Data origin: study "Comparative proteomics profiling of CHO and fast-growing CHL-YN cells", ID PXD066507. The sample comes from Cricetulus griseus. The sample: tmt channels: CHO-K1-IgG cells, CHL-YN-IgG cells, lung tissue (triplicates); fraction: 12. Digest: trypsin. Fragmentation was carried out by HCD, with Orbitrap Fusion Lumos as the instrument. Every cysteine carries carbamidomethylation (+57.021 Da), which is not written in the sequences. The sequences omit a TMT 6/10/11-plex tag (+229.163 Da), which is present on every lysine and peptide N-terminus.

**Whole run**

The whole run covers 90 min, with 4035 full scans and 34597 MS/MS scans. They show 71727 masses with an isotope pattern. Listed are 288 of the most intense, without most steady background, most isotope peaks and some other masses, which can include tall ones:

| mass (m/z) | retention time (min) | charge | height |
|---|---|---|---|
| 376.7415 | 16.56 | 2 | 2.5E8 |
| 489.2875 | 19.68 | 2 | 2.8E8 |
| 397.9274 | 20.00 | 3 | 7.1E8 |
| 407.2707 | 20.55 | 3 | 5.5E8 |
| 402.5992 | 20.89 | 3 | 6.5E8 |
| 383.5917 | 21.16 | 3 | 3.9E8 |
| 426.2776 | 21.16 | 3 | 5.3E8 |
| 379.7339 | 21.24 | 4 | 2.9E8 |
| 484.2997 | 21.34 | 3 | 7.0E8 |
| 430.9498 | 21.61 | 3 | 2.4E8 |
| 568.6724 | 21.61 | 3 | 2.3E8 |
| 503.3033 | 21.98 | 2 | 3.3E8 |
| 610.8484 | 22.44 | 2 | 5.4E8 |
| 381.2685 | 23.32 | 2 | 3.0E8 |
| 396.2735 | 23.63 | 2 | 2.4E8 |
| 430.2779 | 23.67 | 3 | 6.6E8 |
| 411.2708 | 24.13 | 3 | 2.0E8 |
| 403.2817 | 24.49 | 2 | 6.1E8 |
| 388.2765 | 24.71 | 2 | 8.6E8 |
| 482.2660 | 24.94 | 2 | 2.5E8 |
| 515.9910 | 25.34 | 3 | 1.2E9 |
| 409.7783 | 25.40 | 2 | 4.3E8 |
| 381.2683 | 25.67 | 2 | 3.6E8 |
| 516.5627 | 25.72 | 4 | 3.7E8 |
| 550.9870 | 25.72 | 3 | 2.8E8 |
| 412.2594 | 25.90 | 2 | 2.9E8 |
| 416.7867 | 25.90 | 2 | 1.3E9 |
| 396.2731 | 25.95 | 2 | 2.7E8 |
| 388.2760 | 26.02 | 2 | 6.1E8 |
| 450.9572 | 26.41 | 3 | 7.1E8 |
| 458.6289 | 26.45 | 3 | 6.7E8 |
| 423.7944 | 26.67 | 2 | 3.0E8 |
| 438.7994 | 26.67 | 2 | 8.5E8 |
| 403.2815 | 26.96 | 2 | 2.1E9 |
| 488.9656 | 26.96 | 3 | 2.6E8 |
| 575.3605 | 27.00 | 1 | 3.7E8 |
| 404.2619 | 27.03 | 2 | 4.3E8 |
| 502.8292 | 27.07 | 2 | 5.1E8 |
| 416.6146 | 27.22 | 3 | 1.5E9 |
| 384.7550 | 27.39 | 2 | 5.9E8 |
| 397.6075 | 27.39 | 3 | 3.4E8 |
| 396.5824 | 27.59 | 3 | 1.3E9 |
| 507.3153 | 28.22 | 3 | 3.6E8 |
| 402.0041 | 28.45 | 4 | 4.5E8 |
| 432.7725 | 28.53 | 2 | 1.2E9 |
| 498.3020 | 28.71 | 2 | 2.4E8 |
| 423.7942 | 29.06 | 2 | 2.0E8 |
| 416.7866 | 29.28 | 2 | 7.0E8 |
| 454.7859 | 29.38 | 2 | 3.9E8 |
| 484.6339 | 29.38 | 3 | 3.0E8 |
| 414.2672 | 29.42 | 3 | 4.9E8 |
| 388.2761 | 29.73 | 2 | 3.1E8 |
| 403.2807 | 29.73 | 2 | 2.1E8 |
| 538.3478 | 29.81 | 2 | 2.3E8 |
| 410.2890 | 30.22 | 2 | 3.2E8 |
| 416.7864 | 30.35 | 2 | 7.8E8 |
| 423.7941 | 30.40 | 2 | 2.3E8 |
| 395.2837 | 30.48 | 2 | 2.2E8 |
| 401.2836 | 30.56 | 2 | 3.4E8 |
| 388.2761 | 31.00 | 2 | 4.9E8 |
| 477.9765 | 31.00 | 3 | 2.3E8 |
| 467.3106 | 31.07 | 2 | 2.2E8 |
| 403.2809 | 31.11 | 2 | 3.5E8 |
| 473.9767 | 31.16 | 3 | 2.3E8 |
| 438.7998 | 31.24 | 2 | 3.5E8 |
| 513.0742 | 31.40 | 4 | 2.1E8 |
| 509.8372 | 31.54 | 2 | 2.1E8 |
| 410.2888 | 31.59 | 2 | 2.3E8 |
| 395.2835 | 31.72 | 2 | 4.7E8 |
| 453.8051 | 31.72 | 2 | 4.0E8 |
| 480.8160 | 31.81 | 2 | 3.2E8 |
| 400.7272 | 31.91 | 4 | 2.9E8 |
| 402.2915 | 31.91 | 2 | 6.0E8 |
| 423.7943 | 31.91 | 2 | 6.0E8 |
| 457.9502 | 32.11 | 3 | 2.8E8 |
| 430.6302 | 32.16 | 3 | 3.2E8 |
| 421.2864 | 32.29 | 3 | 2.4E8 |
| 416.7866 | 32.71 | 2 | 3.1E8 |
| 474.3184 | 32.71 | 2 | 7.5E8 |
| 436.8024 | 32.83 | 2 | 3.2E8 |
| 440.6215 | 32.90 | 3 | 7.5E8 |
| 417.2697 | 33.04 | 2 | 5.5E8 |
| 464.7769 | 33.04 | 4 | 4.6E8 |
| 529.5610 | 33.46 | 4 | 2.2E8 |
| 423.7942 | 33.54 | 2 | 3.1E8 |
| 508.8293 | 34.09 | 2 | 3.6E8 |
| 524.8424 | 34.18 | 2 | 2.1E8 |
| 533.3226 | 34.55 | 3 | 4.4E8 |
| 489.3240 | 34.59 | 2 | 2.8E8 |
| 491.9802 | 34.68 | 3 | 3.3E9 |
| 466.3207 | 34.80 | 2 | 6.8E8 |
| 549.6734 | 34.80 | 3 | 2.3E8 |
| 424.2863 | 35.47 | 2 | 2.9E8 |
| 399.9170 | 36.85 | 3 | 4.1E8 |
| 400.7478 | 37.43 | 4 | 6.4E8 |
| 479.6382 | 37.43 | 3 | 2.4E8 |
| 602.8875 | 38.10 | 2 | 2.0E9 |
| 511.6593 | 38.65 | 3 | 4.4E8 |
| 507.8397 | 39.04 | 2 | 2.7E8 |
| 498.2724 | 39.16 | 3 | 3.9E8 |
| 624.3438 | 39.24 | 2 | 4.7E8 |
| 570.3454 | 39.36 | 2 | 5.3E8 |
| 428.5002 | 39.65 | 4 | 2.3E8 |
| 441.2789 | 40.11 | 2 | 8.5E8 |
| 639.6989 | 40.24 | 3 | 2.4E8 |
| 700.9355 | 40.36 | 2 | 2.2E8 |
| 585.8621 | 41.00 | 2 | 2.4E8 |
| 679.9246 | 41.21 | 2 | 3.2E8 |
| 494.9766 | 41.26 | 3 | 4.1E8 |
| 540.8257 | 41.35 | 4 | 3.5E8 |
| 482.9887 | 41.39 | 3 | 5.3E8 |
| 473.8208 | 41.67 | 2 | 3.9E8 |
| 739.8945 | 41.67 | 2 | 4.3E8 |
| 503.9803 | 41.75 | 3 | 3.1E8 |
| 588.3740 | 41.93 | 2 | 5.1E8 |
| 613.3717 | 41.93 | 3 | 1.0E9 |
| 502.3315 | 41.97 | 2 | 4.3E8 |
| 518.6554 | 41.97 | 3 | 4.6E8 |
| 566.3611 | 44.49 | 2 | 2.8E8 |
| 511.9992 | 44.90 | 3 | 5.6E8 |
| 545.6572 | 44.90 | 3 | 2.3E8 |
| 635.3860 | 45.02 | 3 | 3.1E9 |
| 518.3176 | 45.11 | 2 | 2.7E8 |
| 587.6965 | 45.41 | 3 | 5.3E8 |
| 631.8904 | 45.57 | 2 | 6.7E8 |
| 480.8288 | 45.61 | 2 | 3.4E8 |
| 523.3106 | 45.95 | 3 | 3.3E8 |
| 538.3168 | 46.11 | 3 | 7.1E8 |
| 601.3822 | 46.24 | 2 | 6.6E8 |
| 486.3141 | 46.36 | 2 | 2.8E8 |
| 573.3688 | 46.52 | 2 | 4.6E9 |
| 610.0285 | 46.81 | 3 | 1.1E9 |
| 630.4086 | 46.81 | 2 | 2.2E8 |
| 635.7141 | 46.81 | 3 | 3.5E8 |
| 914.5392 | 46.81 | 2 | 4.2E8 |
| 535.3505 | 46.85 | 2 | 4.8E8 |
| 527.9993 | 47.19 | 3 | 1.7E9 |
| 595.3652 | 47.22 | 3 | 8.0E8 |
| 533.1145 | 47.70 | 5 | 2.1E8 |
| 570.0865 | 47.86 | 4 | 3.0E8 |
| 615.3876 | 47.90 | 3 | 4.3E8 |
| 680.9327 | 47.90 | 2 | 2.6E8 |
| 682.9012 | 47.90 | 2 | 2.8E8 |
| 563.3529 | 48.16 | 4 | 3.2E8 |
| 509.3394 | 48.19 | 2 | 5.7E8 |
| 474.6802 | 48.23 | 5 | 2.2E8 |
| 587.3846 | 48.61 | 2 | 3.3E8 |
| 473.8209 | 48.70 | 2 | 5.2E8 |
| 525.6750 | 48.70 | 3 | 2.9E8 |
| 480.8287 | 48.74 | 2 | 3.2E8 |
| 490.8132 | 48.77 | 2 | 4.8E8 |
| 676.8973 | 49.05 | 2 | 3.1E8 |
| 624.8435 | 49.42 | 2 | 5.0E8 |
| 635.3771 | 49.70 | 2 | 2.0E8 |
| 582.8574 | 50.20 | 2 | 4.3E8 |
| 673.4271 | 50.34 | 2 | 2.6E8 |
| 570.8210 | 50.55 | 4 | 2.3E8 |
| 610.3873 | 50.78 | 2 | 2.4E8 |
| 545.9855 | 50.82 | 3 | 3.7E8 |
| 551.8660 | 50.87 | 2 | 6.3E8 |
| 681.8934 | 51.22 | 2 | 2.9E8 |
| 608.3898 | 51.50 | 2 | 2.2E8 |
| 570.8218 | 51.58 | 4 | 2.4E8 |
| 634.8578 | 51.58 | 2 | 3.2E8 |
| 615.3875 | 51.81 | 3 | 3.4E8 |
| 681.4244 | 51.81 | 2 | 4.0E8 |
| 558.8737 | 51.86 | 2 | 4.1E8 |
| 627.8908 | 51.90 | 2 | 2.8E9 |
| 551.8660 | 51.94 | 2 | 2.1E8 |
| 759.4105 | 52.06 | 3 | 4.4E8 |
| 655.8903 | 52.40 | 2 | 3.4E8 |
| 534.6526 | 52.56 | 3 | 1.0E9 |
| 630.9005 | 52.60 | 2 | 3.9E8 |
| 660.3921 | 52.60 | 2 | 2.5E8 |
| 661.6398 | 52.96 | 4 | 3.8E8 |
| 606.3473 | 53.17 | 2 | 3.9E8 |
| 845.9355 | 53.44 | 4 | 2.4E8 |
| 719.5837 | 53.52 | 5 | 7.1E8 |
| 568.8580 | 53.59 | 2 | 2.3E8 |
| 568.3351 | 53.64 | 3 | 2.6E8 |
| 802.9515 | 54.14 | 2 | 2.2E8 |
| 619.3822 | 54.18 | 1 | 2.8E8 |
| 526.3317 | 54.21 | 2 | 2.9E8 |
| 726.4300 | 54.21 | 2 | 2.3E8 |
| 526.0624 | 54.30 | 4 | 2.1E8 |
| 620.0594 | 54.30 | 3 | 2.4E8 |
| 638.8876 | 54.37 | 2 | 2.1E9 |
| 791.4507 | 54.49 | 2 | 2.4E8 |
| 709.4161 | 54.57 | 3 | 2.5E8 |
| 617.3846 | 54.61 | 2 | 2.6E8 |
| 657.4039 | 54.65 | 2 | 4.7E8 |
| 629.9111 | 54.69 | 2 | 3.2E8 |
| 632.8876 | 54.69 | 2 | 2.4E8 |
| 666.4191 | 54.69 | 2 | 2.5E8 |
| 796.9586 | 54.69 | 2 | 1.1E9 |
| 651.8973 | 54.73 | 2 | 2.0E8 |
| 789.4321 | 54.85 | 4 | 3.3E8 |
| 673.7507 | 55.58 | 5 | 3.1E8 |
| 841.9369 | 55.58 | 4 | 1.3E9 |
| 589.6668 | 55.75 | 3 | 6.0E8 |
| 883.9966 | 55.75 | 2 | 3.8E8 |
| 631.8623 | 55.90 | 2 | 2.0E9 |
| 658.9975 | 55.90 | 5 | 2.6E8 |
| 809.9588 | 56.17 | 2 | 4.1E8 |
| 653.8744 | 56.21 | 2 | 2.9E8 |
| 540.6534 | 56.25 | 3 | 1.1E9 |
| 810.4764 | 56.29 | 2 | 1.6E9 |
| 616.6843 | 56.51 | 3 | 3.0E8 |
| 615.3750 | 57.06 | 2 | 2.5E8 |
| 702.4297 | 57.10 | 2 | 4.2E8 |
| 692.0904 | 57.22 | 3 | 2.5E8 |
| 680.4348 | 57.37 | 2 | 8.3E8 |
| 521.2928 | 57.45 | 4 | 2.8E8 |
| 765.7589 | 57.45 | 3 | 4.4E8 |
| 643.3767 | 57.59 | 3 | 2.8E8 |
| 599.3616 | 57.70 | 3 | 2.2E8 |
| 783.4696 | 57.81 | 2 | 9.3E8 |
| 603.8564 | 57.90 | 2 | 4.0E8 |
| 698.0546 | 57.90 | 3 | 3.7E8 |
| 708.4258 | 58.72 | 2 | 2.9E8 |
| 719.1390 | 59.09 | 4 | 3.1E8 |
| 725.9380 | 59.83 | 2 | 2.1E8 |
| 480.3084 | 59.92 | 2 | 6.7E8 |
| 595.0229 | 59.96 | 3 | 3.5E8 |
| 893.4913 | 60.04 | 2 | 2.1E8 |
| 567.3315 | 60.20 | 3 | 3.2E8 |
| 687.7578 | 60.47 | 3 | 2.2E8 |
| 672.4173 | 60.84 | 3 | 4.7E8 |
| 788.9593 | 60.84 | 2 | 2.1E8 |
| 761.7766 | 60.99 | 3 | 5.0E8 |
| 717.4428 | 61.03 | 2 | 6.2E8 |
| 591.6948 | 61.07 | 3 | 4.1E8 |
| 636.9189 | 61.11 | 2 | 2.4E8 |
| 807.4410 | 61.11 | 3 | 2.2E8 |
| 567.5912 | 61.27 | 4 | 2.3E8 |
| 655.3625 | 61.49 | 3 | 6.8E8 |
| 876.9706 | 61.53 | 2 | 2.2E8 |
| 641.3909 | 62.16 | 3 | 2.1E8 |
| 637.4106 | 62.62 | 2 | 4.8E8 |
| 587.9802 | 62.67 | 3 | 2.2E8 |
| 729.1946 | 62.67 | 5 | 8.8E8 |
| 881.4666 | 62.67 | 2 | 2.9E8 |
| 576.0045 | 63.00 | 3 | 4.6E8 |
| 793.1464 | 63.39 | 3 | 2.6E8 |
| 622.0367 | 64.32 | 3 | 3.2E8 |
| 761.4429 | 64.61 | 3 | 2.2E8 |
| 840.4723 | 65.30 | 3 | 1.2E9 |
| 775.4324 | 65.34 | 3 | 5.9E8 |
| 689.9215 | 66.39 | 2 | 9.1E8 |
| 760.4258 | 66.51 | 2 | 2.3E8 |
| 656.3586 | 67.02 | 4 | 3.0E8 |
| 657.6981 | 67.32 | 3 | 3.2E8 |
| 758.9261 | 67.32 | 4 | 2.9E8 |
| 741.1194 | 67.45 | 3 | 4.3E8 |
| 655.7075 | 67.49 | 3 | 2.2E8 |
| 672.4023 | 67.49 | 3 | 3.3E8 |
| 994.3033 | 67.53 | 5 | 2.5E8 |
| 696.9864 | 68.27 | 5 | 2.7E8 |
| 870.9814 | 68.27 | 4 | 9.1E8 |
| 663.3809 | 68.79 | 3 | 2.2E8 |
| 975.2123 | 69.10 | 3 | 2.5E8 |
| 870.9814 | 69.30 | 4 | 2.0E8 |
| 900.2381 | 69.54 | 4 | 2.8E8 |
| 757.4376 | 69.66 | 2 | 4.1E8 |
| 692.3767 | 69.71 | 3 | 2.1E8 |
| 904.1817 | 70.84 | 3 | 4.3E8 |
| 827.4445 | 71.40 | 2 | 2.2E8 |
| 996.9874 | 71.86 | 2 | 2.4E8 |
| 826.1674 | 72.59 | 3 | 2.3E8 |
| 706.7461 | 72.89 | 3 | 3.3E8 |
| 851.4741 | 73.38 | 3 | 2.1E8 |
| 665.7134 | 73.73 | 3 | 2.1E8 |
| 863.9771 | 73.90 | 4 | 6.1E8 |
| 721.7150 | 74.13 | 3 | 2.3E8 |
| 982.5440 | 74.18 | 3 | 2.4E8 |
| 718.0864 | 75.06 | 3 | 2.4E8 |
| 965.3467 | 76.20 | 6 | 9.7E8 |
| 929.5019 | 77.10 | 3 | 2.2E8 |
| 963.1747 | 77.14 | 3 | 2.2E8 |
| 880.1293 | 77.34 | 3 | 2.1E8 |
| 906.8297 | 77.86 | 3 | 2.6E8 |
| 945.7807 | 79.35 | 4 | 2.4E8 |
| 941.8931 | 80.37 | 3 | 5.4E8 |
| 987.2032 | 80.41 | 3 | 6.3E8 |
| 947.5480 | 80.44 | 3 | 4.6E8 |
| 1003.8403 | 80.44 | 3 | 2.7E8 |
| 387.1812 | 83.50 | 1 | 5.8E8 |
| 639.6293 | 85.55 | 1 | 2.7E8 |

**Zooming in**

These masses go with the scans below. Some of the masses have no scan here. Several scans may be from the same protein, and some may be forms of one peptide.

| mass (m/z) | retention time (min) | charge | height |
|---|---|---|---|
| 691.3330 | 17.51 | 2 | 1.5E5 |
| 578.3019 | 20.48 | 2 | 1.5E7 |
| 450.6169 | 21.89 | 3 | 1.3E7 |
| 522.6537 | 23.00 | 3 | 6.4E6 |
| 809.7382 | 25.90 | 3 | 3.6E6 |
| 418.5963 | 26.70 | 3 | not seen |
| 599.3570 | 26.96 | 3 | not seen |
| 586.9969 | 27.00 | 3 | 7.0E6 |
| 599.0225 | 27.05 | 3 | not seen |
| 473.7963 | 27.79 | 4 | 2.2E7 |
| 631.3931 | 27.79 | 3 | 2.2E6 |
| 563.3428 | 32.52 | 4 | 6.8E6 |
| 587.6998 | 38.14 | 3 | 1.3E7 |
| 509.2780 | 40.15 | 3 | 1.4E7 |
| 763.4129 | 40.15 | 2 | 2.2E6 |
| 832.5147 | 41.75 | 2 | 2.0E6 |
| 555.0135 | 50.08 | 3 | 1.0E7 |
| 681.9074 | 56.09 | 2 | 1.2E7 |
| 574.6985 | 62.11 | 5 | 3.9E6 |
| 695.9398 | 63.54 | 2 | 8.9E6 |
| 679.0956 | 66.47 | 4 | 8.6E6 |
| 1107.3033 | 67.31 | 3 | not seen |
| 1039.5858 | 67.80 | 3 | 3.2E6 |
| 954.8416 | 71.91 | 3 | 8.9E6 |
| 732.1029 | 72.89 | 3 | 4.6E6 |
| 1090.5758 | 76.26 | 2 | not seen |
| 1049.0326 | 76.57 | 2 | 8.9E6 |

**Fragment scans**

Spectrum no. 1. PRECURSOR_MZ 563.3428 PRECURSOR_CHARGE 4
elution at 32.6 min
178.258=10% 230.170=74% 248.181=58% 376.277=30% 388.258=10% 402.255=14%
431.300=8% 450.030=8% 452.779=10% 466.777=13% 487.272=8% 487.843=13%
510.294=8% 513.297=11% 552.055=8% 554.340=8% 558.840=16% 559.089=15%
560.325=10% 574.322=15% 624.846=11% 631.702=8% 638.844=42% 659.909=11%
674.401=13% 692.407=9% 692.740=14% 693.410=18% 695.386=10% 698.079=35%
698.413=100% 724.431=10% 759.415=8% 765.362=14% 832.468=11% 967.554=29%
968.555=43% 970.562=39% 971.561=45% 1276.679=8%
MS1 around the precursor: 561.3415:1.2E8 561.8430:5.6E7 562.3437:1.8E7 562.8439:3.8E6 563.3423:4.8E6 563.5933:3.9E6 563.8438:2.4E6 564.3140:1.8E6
Peak labels: intact tag at 230.170, y1 at 376.277, b3++ at 402.255, y3++ at 431.300, b4++ at 466.777, y4++ at 487.843, b5++ at 510.294, parent-H2O++++ at 558.840, parent-NH3++++ at 559.089, b6++ at 574.322, b7++ at 638.844, y7++ at 659.909, b8++ at 695.386, y8++ at 724.431, b9++ at 759.415, y10++ at 832.468, b7 at 1276.679
Best candidate: KSEESQEIQKK [almost certain, 99%]

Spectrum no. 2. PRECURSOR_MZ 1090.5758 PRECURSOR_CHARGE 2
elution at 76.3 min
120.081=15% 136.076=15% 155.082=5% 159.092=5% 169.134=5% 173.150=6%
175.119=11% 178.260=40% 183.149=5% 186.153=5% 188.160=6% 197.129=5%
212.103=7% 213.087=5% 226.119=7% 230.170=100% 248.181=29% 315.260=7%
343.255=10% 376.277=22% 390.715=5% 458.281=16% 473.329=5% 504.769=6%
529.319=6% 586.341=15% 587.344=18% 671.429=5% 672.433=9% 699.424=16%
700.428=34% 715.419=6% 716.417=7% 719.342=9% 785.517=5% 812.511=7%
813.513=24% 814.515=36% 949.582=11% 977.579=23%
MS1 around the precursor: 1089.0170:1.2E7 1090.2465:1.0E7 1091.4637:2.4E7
Peak labels: nothing assigned
Best candidate: unidentified

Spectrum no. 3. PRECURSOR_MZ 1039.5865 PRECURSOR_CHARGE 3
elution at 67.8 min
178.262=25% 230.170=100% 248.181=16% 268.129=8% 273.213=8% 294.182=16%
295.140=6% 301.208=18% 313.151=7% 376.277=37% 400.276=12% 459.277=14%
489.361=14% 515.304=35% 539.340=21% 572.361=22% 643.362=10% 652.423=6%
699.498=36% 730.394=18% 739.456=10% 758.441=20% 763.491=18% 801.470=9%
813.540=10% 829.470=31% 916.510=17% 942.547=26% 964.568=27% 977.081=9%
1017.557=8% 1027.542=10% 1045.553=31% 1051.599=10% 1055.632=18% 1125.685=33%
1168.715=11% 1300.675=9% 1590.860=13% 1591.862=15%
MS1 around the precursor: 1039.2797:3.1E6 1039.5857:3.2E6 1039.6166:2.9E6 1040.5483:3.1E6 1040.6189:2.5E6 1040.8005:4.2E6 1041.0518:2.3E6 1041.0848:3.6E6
Peak labels: intact tag at 230.170, PPV internal at 294.182, PSQ-H2O internal at 295.140, PSQ internal at 313.151, y1 at 376.277, b2 at 459.277, y2 at 489.361, b3 at 572.361, y4 at 699.498, b4 at 758.441, y5 at 813.540, b5 at 829.470, b6 at 916.510, a7 at 1017.557, b7-H2O at 1027.542, b7 at 1045.553, y8 at 1125.685, b10 at 1300.675
Best candidate: TQLWASEPGTPPVPTSLPSQNPILK [almost certain, 99%]
Probably mixed in: AVDQSVLLLKPEAELSPQSIYK, 3+, precursor 1039.28. Ions: b2 at 400.276, b3 at 515.304, y2 at 539.340, b4 at 643.362, y3 at 652.423, b5 at 730.394, y4 at 739.456, b7 at 942.547, y6 at 964.568, y7 at 1051.599, b8 at 1055.632, b9 at 1168.715, y12 at 1590.860

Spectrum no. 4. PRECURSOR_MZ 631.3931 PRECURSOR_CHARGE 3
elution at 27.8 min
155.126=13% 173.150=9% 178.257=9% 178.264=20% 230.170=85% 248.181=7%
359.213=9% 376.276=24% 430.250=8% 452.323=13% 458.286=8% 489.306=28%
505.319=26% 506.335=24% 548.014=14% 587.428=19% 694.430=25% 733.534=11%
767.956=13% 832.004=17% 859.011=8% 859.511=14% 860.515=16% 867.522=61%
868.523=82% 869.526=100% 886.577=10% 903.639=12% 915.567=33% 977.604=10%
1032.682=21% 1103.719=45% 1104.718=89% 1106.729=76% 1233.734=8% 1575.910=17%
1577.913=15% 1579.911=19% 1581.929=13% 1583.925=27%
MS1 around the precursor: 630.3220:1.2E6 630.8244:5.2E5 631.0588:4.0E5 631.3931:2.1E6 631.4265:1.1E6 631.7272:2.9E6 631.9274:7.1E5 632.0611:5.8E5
Peak labels: intact tag at 230.170, y1 at 376.276, b4++ at 458.286, y4++ at 489.306, y2 at 505.319, b1 at 587.428, b6++ at 694.430, b4 at 915.567, y4 at 977.604
Best candidate: KVNDKDEK [almost certain, 99%]

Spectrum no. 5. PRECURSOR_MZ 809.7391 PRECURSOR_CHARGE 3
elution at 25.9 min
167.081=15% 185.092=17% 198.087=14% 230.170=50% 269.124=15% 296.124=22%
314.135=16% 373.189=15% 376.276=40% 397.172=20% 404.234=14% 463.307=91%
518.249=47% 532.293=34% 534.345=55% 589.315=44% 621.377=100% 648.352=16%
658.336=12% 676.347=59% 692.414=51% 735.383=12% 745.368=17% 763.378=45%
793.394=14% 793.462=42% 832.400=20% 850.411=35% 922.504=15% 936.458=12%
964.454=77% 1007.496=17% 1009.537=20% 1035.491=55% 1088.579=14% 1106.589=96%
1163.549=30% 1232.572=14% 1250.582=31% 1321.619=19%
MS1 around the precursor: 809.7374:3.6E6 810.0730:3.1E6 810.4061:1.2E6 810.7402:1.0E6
Peak labels: PS-H2O internal at 167.081, PS internal at 185.092, intact tag at 230.170, PSE-H2O internal at 296.124, PSE internal at 314.135, y1 at 376.276, b2 at 404.234, y2 at 463.307, b3 at 532.293, y3 at 534.345, b4 at 589.315, y4 at 621.377, a5 at 648.352, b5-H2O at 658.336, b5 at 676.347, y5 at 692.414, a6 at 735.383, b6-H2O at 745.368, b6 at 763.378, y6 at 793.462, b7-H2O at 832.400, b7 at 850.411, y7 at 922.504, a8 at 936.458, b8 at 964.454, a9 at 1007.496, y8 at 1009.537, b9 at 1035.491, y9-H2O at 1088.579, y9 at 1106.589, b10 at 1163.549, b11-H2O at 1232.572, b11 at 1250.582, b12 at 1321.619
Best candidate: SSQGSSSNAQSAPSETASASK [almost certain, 99%]

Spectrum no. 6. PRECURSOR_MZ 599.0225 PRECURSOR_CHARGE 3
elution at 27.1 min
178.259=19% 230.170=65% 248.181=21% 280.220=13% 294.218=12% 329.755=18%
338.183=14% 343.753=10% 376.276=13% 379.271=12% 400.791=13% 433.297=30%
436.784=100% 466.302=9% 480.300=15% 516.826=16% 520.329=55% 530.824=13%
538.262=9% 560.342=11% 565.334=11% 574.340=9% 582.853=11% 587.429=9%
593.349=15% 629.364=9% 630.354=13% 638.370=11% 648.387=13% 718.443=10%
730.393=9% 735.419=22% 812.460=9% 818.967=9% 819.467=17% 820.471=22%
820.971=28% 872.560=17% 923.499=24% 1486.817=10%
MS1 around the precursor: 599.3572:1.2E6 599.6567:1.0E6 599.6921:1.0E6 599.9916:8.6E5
Peak labels: intact tag at 230.170, b1++ at 294.218, b2++ at 343.753, y1 at 376.276, b3++ at 379.271, y2 at 433.297, b4++ at 436.784, b5++ at 480.300, y3 at 520.329, b6++ at 530.824, b7-H2O++ at 565.334, b7++ at 574.340, b1 at 587.429, parent-NH3+++ at 593.349, b8-H2O++ at 629.364, b8++ at 638.370, y4 at 648.387, y5 at 735.419, b4 at 872.560, y7 at 923.499
Best candidate: KVADSTSQSGK [almost certain, 99%]

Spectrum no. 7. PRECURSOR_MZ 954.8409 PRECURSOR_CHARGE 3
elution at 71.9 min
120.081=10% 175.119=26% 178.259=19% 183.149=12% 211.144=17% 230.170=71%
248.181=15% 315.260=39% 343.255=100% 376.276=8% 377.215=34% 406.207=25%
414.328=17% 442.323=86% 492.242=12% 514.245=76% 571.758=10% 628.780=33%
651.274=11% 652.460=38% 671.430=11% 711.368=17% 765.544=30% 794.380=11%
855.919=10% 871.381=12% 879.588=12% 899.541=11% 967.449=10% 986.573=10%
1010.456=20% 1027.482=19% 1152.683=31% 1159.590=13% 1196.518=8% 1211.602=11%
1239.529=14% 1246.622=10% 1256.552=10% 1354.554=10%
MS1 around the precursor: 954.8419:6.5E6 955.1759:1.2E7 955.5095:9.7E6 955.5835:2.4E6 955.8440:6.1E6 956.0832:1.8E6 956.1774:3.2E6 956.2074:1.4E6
Peak labels: immonium F at 120.081, y1 at 175.119, intact tag at 230.170, b4 at 671.430, b6 at 899.541, b7 at 986.573, y11 at 1159.590, y12 at 1246.622
Best candidate: QITVIDSPCFIISPCNSSAALALR [highly likely, 85%]
Probably mixed in: LVPLLNTGDIIIDGGNSEYRDTTR, 3+, precursor 954.51. Ions: y3 at 377.215, b2 at 442.323, y4 at 492.242, b4 at 652.460, b5 at 765.544, b6 at 879.588, y8 at 1027.482, b9 at 1152.683

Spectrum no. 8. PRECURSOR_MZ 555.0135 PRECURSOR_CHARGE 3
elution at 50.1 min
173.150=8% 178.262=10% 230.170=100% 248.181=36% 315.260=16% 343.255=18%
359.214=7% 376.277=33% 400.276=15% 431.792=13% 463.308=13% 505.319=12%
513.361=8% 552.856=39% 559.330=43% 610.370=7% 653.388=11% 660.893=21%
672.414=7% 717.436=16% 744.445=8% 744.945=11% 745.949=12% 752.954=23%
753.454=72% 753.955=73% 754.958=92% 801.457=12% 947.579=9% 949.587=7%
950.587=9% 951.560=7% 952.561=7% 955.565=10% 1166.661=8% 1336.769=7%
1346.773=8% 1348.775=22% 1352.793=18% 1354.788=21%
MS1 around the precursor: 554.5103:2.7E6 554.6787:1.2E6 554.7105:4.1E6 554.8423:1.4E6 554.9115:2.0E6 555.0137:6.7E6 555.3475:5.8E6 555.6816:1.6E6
Peak labels: intact tag at 230.170, a1 at 315.260, b1 at 343.255, y1 at 376.277, y3++ at 431.792, y2 at 505.319, y5++ at 552.856, b3 at 559.330, y6++ at 610.370, y7++ at 660.893, b4 at 672.414, b5 at 801.457
Best candidate: LTDLEKEK [almost certain, 99%]

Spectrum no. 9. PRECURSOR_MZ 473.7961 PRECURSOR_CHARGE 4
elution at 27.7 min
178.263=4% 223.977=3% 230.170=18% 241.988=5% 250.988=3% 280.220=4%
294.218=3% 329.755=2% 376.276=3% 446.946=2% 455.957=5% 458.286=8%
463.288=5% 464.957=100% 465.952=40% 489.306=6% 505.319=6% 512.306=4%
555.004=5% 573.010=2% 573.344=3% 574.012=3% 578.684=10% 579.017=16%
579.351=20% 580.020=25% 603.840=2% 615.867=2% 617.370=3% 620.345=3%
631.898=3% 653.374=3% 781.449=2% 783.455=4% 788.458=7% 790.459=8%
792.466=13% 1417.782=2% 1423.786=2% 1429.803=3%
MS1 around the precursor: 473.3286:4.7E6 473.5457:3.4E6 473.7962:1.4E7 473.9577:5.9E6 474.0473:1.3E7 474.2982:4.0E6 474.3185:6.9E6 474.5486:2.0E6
The same neutral mass as scan 4, at another charge and at about the same time. The peaks in common include scan 4's b4++, y1, y2 and y4++.
Peak labels: intact tag at 230.170, b1++ at 294.218, y1 at 376.276, b4++ at 458.286, b6+++ at 463.288, y4++ at 489.306, y2 at 505.319, y6++ at 603.840, y3 at 620.345, y7++ at 653.374
Best candidate: KVNDKDEK [highly likely, 90%]

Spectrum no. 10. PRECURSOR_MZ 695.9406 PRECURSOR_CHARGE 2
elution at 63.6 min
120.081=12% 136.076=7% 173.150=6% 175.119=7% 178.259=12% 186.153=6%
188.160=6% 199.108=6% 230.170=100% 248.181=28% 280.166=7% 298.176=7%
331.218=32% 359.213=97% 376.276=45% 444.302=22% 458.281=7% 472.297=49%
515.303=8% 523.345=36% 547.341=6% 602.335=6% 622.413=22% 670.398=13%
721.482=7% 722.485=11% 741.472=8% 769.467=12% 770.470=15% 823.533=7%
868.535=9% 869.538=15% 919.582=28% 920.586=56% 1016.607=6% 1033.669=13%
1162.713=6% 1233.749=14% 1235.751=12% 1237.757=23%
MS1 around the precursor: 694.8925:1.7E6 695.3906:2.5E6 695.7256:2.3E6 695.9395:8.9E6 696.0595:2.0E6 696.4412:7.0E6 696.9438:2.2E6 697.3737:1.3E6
Peak labels: immonium F at 120.081, PT internal at 199.108, intact tag at 230.170, PTV-H2O internal at 280.166, PTV internal at 298.176, a1 at 331.218, b1 at 359.213, y1 at 376.276, a2 at 444.302, b2 at 472.297, y2 at 523.345, y3 at 622.413, b4 at 670.398, y4 at 721.482, a5 at 741.472, b5 at 769.467, b6 at 868.535, y6 at 919.582
Best candidate: ELPTVVFK [almost certain, 99%]

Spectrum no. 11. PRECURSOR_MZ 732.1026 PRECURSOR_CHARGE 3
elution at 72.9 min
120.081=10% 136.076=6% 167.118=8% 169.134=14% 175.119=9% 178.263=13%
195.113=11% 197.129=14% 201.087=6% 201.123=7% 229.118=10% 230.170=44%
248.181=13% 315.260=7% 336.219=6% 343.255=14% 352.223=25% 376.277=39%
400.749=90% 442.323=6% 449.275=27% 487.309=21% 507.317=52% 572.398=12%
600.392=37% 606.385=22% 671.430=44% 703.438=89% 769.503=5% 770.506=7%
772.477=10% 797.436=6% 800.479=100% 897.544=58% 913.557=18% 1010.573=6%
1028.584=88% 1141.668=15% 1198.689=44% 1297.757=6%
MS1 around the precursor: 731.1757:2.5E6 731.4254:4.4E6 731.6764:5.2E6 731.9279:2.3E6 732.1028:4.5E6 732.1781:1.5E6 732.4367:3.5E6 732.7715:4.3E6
Peak labels: PP-CO internal at 167.118, VP-CO internal at 169.134, PP internal at 195.113, VP internal at 197.129, AE internal at 201.087, SI internal at 201.123, ID internal at 229.118, intact tag at 230.170, a1 at 315.260, b1 at 343.255, y4++ at 352.223, y1 at 376.277, y5++ at 400.749, y6++ at 449.275, b3 at 487.309, y2 at 507.317, a4 at 572.398, b4 at 600.392, y3 at 606.385, b5 at 671.430, y4 at 703.438, a6 at 772.477, b6 at 800.479, y6 at 897.544, b7 at 913.557, b8-H2O at 1010.573, b8 at 1028.584, b9 at 1141.668, b10 at 1198.689, b11 at 1297.757
Best candidate: LGSIAEIDLGVPPPVMK [almost certain, 99%]

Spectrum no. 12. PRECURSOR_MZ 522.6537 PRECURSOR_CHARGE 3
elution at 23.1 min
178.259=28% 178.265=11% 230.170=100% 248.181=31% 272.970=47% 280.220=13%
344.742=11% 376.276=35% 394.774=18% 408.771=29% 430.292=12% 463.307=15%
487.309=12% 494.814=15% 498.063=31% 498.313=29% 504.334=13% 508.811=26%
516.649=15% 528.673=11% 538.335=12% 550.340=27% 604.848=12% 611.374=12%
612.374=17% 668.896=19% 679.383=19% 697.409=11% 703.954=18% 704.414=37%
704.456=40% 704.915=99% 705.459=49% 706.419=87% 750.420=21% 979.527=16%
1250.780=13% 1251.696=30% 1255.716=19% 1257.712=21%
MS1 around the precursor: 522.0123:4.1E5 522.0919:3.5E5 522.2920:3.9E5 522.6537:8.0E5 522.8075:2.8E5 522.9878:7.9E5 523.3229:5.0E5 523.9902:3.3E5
Peak labels: intact tag at 230.170, b2++ at 344.742, y1 at 376.276, b3++ at 408.771, y2 at 463.307, b5++ at 508.811, parent-H2O+++ at 516.649, y3 at 550.340, y4 at 679.383, y5 at 750.420, y7 at 979.527
Best candidate: KTQAESSK [almost certain, 99%]

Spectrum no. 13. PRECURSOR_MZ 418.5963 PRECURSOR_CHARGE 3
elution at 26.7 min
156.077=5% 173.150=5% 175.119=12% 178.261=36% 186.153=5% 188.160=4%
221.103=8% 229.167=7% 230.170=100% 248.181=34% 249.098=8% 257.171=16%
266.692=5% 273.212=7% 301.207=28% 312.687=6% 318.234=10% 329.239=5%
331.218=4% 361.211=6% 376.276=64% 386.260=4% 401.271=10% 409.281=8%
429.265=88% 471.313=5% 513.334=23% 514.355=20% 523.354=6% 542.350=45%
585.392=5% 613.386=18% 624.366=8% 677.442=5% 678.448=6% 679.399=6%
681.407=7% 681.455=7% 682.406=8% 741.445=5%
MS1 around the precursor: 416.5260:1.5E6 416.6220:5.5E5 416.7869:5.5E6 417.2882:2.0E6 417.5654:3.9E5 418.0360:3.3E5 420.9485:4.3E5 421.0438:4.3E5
Peak labels: intact tag at 230.170, y2++ at 257.171, a1 at 273.212, b1 at 301.207, y3-NH3++ at 312.687, y1 at 376.276, a2 at 401.271, b2 at 429.265, y2 at 513.334, a3 at 514.355, b3 at 542.350, a4 at 585.392, b4 at 613.386, y3-NH3 at 624.366, b5 at 741.445
Best candidate: AQLAQHK [almost certain, 99%]

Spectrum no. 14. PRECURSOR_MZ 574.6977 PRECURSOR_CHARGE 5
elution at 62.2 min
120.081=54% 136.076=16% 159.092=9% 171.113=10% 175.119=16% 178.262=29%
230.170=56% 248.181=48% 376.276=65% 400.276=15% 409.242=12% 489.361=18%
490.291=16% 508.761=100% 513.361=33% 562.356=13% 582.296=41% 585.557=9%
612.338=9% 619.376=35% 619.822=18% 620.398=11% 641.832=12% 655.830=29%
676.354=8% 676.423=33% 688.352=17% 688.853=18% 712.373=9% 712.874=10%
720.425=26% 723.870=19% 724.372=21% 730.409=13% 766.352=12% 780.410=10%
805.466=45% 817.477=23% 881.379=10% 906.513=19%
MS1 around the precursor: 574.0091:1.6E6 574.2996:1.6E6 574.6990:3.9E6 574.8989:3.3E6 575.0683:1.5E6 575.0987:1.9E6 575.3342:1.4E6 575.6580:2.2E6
Peak labels: immonium F at 120.081, immonium W at 159.092, y1 at 175.119, intact tag at 230.170, b6++ at 508.761, b7++ at 582.296, y7++ at 619.822, b8++ at 655.830, y8++ at 688.352, y8++ M+1 at 688.853, b9++ at 712.373, b9++ M+1 at 712.874, y9++ at 723.870, y9++ M+1 at 724.372, y5 at 766.352, y10++ at 780.410, y6 at 881.379
Best candidate: RQQMQDFFLAHKDEEWFR [almost certain, 99%]

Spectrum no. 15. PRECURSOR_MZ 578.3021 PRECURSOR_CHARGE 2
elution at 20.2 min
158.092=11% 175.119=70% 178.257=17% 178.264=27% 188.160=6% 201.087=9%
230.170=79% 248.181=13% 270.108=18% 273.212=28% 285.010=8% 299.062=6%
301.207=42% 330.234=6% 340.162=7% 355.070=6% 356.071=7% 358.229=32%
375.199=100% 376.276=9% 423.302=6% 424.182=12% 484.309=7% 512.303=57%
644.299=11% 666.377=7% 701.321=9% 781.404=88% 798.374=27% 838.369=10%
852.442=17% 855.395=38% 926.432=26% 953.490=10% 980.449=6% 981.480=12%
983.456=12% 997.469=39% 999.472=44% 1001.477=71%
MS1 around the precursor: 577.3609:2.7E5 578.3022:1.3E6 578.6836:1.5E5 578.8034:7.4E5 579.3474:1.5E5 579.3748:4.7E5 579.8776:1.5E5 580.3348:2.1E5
Peak labels: y1-NH3 at 158.092, y1 at 175.119, AE internal at 201.087, intact tag at 230.170, PGD internal at 270.108, a1 at 273.212, b1 at 301.207, a2 at 330.234, b2 at 358.229, y3 at 375.199, PGPGD internal at 424.182, a4 at 484.309, b4 at 512.303, y6 at 644.299, b6 at 666.377, y7 at 701.321, b7 at 781.404, y8 at 798.374, y9-NH3 at 838.369, b8 at 852.442, y9 at 855.395, a9 at 953.490, b9 at 981.480
Best candidate: AGPGPGDAER [almost certain, 99%]

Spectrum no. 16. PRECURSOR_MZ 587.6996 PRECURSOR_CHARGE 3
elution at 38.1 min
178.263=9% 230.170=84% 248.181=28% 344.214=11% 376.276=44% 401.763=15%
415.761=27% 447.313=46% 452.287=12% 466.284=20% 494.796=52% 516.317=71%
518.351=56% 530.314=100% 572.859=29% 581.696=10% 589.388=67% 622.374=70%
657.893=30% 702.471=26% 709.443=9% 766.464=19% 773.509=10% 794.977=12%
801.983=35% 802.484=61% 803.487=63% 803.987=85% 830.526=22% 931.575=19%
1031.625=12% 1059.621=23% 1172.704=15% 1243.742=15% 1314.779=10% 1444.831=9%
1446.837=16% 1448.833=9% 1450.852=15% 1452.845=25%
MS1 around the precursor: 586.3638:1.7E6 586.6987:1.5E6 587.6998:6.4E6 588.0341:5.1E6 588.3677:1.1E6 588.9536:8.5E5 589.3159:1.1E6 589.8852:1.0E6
Peak labels: intact tag at 230.170, b1 at 344.214, y1 at 376.276, b3++ at 415.761, y2 at 447.313, b4++ at 466.284, b5++ at 494.796, y3 at 518.351, b6++ at 530.314, parent-H2O+++ at 581.696, y4 at 589.388, b8++ at 622.374, b9++ at 657.893, y5 at 702.471, y10++ at 709.443, y6 at 773.509, a6 at 1031.625, b6 at 1059.621, b7 at 1172.704, b8 at 1243.742, b9 at 1314.779
Best candidate: NKETGALAAAK [almost certain, 99%]

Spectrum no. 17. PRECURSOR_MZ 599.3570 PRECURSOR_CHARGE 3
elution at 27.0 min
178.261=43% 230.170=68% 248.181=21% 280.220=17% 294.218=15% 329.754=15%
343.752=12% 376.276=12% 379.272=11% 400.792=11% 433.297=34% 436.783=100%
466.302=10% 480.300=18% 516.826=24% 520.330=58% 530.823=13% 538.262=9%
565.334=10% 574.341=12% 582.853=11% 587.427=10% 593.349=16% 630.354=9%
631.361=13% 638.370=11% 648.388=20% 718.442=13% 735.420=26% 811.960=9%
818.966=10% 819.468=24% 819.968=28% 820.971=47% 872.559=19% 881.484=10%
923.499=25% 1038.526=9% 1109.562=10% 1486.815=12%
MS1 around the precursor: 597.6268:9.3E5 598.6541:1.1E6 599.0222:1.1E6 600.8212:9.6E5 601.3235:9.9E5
Peak labels: intact tag at 230.170, b1++ at 294.218, b2++ at 343.752, y1 at 376.276, b3++ at 379.272, y2 at 433.297, b4++ at 436.783, b5++ at 480.300, y3 at 520.330, b6++ at 530.823, b7-H2O++ at 565.334, b7++ at 574.341, b1 at 587.427, parent-NH3+++ at 593.349, y4-NH3 at 631.361, b8++ at 638.370, y4 at 648.388, y5 at 735.420, b4 at 872.559, y7 at 923.499, y8 at 1038.526, y9 at 1109.562
Best candidate: KVADSTSQSGK isolated at M+1 [almost certain, 99%]

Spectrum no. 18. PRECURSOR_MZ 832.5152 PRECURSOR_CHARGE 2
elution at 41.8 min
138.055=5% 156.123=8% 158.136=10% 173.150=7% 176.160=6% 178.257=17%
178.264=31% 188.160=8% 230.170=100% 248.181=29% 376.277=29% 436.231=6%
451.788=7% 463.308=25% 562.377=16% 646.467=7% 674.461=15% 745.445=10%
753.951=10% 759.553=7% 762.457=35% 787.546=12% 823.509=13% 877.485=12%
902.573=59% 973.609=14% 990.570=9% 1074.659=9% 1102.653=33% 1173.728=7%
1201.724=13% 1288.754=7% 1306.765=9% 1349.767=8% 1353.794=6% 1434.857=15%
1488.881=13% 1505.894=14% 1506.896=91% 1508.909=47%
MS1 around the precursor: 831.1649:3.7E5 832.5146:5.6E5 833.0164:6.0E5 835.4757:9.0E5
Peak labels: intact tag at 230.170, y1 at 376.277, b4++ at 451.788, y2 at 463.308, y3 at 562.377, a2 at 646.467, b2 at 674.461, a3 at 759.553, y5 at 762.457, b3 at 787.546, parent-H2O++ at 823.509, y6 at 877.485, b4 at 902.573, b5 at 973.609, y7 at 990.570, a6 at 1074.659, b6 at 1102.653, a7 at 1173.728, b7 at 1201.724, b8 at 1288.754
Best candidate: SKLDAEVSK [almost certain, 99%]

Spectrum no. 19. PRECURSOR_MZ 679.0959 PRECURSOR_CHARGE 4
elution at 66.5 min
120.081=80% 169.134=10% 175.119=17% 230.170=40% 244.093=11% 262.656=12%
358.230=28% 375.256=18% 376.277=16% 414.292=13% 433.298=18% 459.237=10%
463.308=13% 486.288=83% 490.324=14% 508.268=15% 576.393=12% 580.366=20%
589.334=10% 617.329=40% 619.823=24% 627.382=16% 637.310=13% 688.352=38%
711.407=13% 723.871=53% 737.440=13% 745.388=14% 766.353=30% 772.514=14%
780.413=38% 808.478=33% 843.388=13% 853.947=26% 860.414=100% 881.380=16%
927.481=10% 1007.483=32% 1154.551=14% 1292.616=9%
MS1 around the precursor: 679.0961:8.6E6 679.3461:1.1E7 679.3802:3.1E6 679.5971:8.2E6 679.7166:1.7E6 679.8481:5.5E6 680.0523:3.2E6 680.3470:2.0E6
Against scan 14, the neutral mass is about 156.10 Da lighter. Recurring here: scan 14's y1, y5, y6, y7++, y8++, y9++ and y10++.
Peak labels: immonium F at 120.081, y1 at 175.119, intact tag at 230.170, QD internal at 244.093, b1 at 358.230, y8+++ at 459.237, b2 at 486.288, y3 at 508.268, a3 at 589.334, b3 at 617.329, y7++ at 619.823, y4 at 637.310, y8++ at 688.352, y9++ at 723.871, b4 at 745.388, y5 at 766.353, y10++ at 780.413, b5-NH3 at 843.388, y11++ at 853.947, b5 at 860.414, y6 at 881.380, y12++ at 927.481, b6 at 1007.483, b7 at 1154.551
Best candidate: QQMQDFFLAHKDEEWFR [almost certain, 99%]

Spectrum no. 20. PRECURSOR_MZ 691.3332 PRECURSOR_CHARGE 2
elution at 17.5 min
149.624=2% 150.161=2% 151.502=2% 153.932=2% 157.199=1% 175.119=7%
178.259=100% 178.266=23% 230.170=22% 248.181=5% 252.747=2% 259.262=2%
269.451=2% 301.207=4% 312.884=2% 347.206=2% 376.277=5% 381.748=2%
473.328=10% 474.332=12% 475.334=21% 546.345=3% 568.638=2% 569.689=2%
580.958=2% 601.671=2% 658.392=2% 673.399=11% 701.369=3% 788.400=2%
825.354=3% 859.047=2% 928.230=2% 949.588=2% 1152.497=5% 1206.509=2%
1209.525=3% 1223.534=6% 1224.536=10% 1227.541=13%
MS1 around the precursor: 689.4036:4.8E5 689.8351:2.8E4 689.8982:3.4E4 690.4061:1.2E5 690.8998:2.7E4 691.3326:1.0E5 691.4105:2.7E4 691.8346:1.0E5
Peak labels: y1 at 175.119, intact tag at 230.170, y3 at 347.206, b5 at 701.369, b6 at 788.400, y8 at 825.354
Best candidate: PTESGSCSTAR [highly likely, 85%]

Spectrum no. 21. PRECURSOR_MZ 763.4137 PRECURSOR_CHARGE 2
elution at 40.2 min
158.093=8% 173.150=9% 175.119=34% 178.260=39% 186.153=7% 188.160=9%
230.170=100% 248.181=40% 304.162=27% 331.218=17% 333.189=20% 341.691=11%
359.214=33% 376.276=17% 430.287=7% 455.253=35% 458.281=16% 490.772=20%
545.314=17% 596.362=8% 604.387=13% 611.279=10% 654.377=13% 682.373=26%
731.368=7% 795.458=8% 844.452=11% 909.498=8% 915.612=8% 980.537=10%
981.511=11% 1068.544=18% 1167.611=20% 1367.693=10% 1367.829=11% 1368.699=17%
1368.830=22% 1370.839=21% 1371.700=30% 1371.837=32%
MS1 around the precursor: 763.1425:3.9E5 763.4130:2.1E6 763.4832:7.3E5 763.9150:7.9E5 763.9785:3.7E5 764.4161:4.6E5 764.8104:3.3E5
Peak labels: y1-NH3 at 158.093, y1 at 175.119, intact tag at 230.170, y2 at 304.162, a1 at 331.218, b1 at 359.214, a2 at 430.287, b6++ at 455.253, b2 at 458.281, b7++ at 490.772, b3 at 545.314, a4 at 654.377, b4 at 682.373, y6 at 731.368, b5 at 795.458, y7 at 844.452, b6 at 909.498, b7 at 980.537, y8 at 981.511, y9 at 1068.544, y10 at 1167.611
Best candidate: EVSHLNALEER [almost certain, 99%]

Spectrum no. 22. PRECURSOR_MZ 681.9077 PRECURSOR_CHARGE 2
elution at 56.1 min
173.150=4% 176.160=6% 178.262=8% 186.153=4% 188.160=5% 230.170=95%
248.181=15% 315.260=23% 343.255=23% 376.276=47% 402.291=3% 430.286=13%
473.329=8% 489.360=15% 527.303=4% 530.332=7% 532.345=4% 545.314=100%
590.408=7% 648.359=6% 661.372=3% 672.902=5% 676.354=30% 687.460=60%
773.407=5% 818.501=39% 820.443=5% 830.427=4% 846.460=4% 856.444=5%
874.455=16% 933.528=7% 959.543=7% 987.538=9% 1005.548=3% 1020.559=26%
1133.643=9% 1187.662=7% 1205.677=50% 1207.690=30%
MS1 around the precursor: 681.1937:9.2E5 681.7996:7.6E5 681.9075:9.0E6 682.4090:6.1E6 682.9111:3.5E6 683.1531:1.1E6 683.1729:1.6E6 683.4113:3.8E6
Peak labels: intact tag at 230.170, a1 at 315.260, b1 at 343.255, y1 at 376.276, a2 at 402.291, b2 at 430.286, y2 at 489.360, b3-H2O at 527.303, b3 at 545.314, y3 at 590.408, a4 at 648.359, parent-H2O++ at 672.902, b4 at 676.354, y4 at 687.460, b5 at 773.407, y5 at 818.501, a6 at 846.460, b6-H2O at 856.444, b6 at 874.455, y6 at 933.528, a7 at 959.543, b7 at 987.538, y7 at 1020.559
Best candidate: ISDMPTIK [almost certain, 99%]

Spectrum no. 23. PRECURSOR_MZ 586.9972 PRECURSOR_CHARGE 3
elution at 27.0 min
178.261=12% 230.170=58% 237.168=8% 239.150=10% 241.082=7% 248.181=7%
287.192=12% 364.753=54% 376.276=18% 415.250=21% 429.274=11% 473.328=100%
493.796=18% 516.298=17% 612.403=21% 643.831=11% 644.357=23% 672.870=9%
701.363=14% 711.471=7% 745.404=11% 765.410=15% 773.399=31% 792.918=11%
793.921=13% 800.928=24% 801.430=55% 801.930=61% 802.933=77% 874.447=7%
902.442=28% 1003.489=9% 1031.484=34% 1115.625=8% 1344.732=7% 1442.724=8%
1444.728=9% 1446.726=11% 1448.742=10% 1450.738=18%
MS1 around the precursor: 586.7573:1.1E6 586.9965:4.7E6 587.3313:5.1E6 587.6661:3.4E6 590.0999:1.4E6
Peak labels: intact tag at 230.170, y2++ at 237.168, b1 at 287.192, y4++ at 364.753, y1 at 376.276, b2 at 415.250, y5++ at 429.274, y2 at 473.328, y6++ at 493.796, b3 at 516.298, y3-NH3 at 612.403, b9++ at 643.831, b4 at 644.357, y9++ at 672.870, y4-NH3 at 711.471, a5 at 745.404, b5 at 773.399, a6 at 874.447, b6 at 902.442, a7 at 1003.489, b7 at 1031.484, y7 at 1115.625, y9 at 1344.732
Best candidate: GQTQEEEVRPK [almost certain, 99%]

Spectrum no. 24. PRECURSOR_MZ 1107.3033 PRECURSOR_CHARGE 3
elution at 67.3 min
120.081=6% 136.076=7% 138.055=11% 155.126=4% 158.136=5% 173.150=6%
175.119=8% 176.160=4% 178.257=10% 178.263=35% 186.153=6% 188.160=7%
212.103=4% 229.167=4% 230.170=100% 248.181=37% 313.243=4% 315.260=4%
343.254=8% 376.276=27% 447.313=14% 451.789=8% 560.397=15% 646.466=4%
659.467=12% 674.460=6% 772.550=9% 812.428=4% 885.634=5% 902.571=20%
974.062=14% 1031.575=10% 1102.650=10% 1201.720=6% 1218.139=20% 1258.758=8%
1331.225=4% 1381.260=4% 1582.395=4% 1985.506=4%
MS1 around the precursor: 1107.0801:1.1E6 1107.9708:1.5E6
Compared with scan 18, the neutral mass is about 1655.87 Da heavier. Recurring here: that scan's b2, b4, b4++, b6, b7 and y1.
Peak labels: intact tag at 230.170, y1 at 376.276, y2 at 447.313, b4++ at 451.789, y3 at 560.397, a2 at 646.466, y4 at 659.467, b2 at 674.460, y5 at 772.550, y6 at 885.634, b4 at 902.571, b11++ at 974.062, b12++ at 1031.575, b6 at 1102.650, b7 at 1201.720, b16++ at 1218.139, y10 at 1258.758, b18++ at 1331.225
Best candidate: SKLDAEVSKWDDSGNDIIVLAK [almost certain, 99%]

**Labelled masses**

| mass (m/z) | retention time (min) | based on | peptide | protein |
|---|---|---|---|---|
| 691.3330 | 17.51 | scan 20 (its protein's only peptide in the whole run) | PTESGSCSTAR | Wdr37 (rests on one peptide) |
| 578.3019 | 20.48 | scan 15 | AGPGPGDAER | Srrt |
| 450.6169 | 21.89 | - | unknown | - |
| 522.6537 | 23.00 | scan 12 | KTQAESSK | Rock2 |
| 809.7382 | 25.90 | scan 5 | SSQGSSSNAQSAPSETASASK | Zmynd8 |
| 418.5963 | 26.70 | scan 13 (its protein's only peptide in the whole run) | AQLAQHK | Dst (rests on one peptide) |
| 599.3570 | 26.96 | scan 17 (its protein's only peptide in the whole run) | KVADSTSQSGK isolated at M+1 | Atf7ip (rests on one peptide) |
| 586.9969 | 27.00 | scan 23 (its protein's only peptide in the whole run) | GQTQEEEVRPK | Casc3 (rests on one peptide) |
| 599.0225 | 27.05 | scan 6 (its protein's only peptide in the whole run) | KVADSTSQSGK | Atf7ip (rests on one peptide) |
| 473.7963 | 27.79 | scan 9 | KVNDKDEK | Srrt |
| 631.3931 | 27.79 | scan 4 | KVNDKDEK | Srrt |
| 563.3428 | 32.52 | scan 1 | KSEESQEIQKK | Rock2 |
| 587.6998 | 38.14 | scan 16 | NKETGALAAAK | non-specific serine/threonine protein kinase (G3H9P3) |
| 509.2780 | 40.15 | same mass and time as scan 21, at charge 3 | EVSHLNALEER | Pold1 |
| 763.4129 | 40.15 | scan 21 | EVSHLNALEER | Pold1 |
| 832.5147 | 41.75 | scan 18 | SKLDAEVSK | Ctnna1 |
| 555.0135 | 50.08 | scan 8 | LTDLEKEK | Rock2 |
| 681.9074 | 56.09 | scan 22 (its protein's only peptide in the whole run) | ISDMPTIK | glutathione transferase (A0A8C2QM53) (rests on one peptide) |
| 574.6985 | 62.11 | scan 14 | RQQMQDFFLAHKDEEWFR | Srrt |
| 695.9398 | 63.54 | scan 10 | ELPTVVFK | Gnl3 |
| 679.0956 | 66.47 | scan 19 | QQMQDFFLAHKDEEWFR | Srrt |
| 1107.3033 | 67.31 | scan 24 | SKLDAEVSKWDDSGNDIIVLAK | Ctnna1 |
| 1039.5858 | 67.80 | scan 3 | TQLWASEPGTPPVPTSLPSQNPILK | Srrt |
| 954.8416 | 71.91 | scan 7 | QITVIDSPCFIISPCNSSAALALR | Gnl3 |
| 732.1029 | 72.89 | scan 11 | LGSIAEIDLGVPPPVMK | Srrt |
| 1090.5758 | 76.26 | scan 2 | unknown | - |
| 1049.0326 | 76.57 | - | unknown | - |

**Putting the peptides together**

- Scans 1, 8 and 12: 3 peptides of Rho-associated protein kinase (Rock2, A0A8C2MBP2). These scans cover residues 438-448, 583-590 and 676-683 of its 1388 residues.
- Scans 3, 4, 9, 11, 14, 15 and 19: 6 peptides of Serrate RNA effector molecule homolog (Srrt, A0A8C2QCB9). These scans cover residues 134-150, 181-198, 291-308 and 536-560 of its 879 residues.
- Scans 7 and 10: 2 peptides of Guanine nucleotide-binding protein-like 3 (Gnl3, A0A9J7F2E1). These scans cover residues 196-203 and 295-318 of its 541 residues.
- Scans 18 and 24: 2 peptides of Catenin alpha-1 (Ctnna1, G3HEY9). These scans cover residues 696-717 of its 906 residues.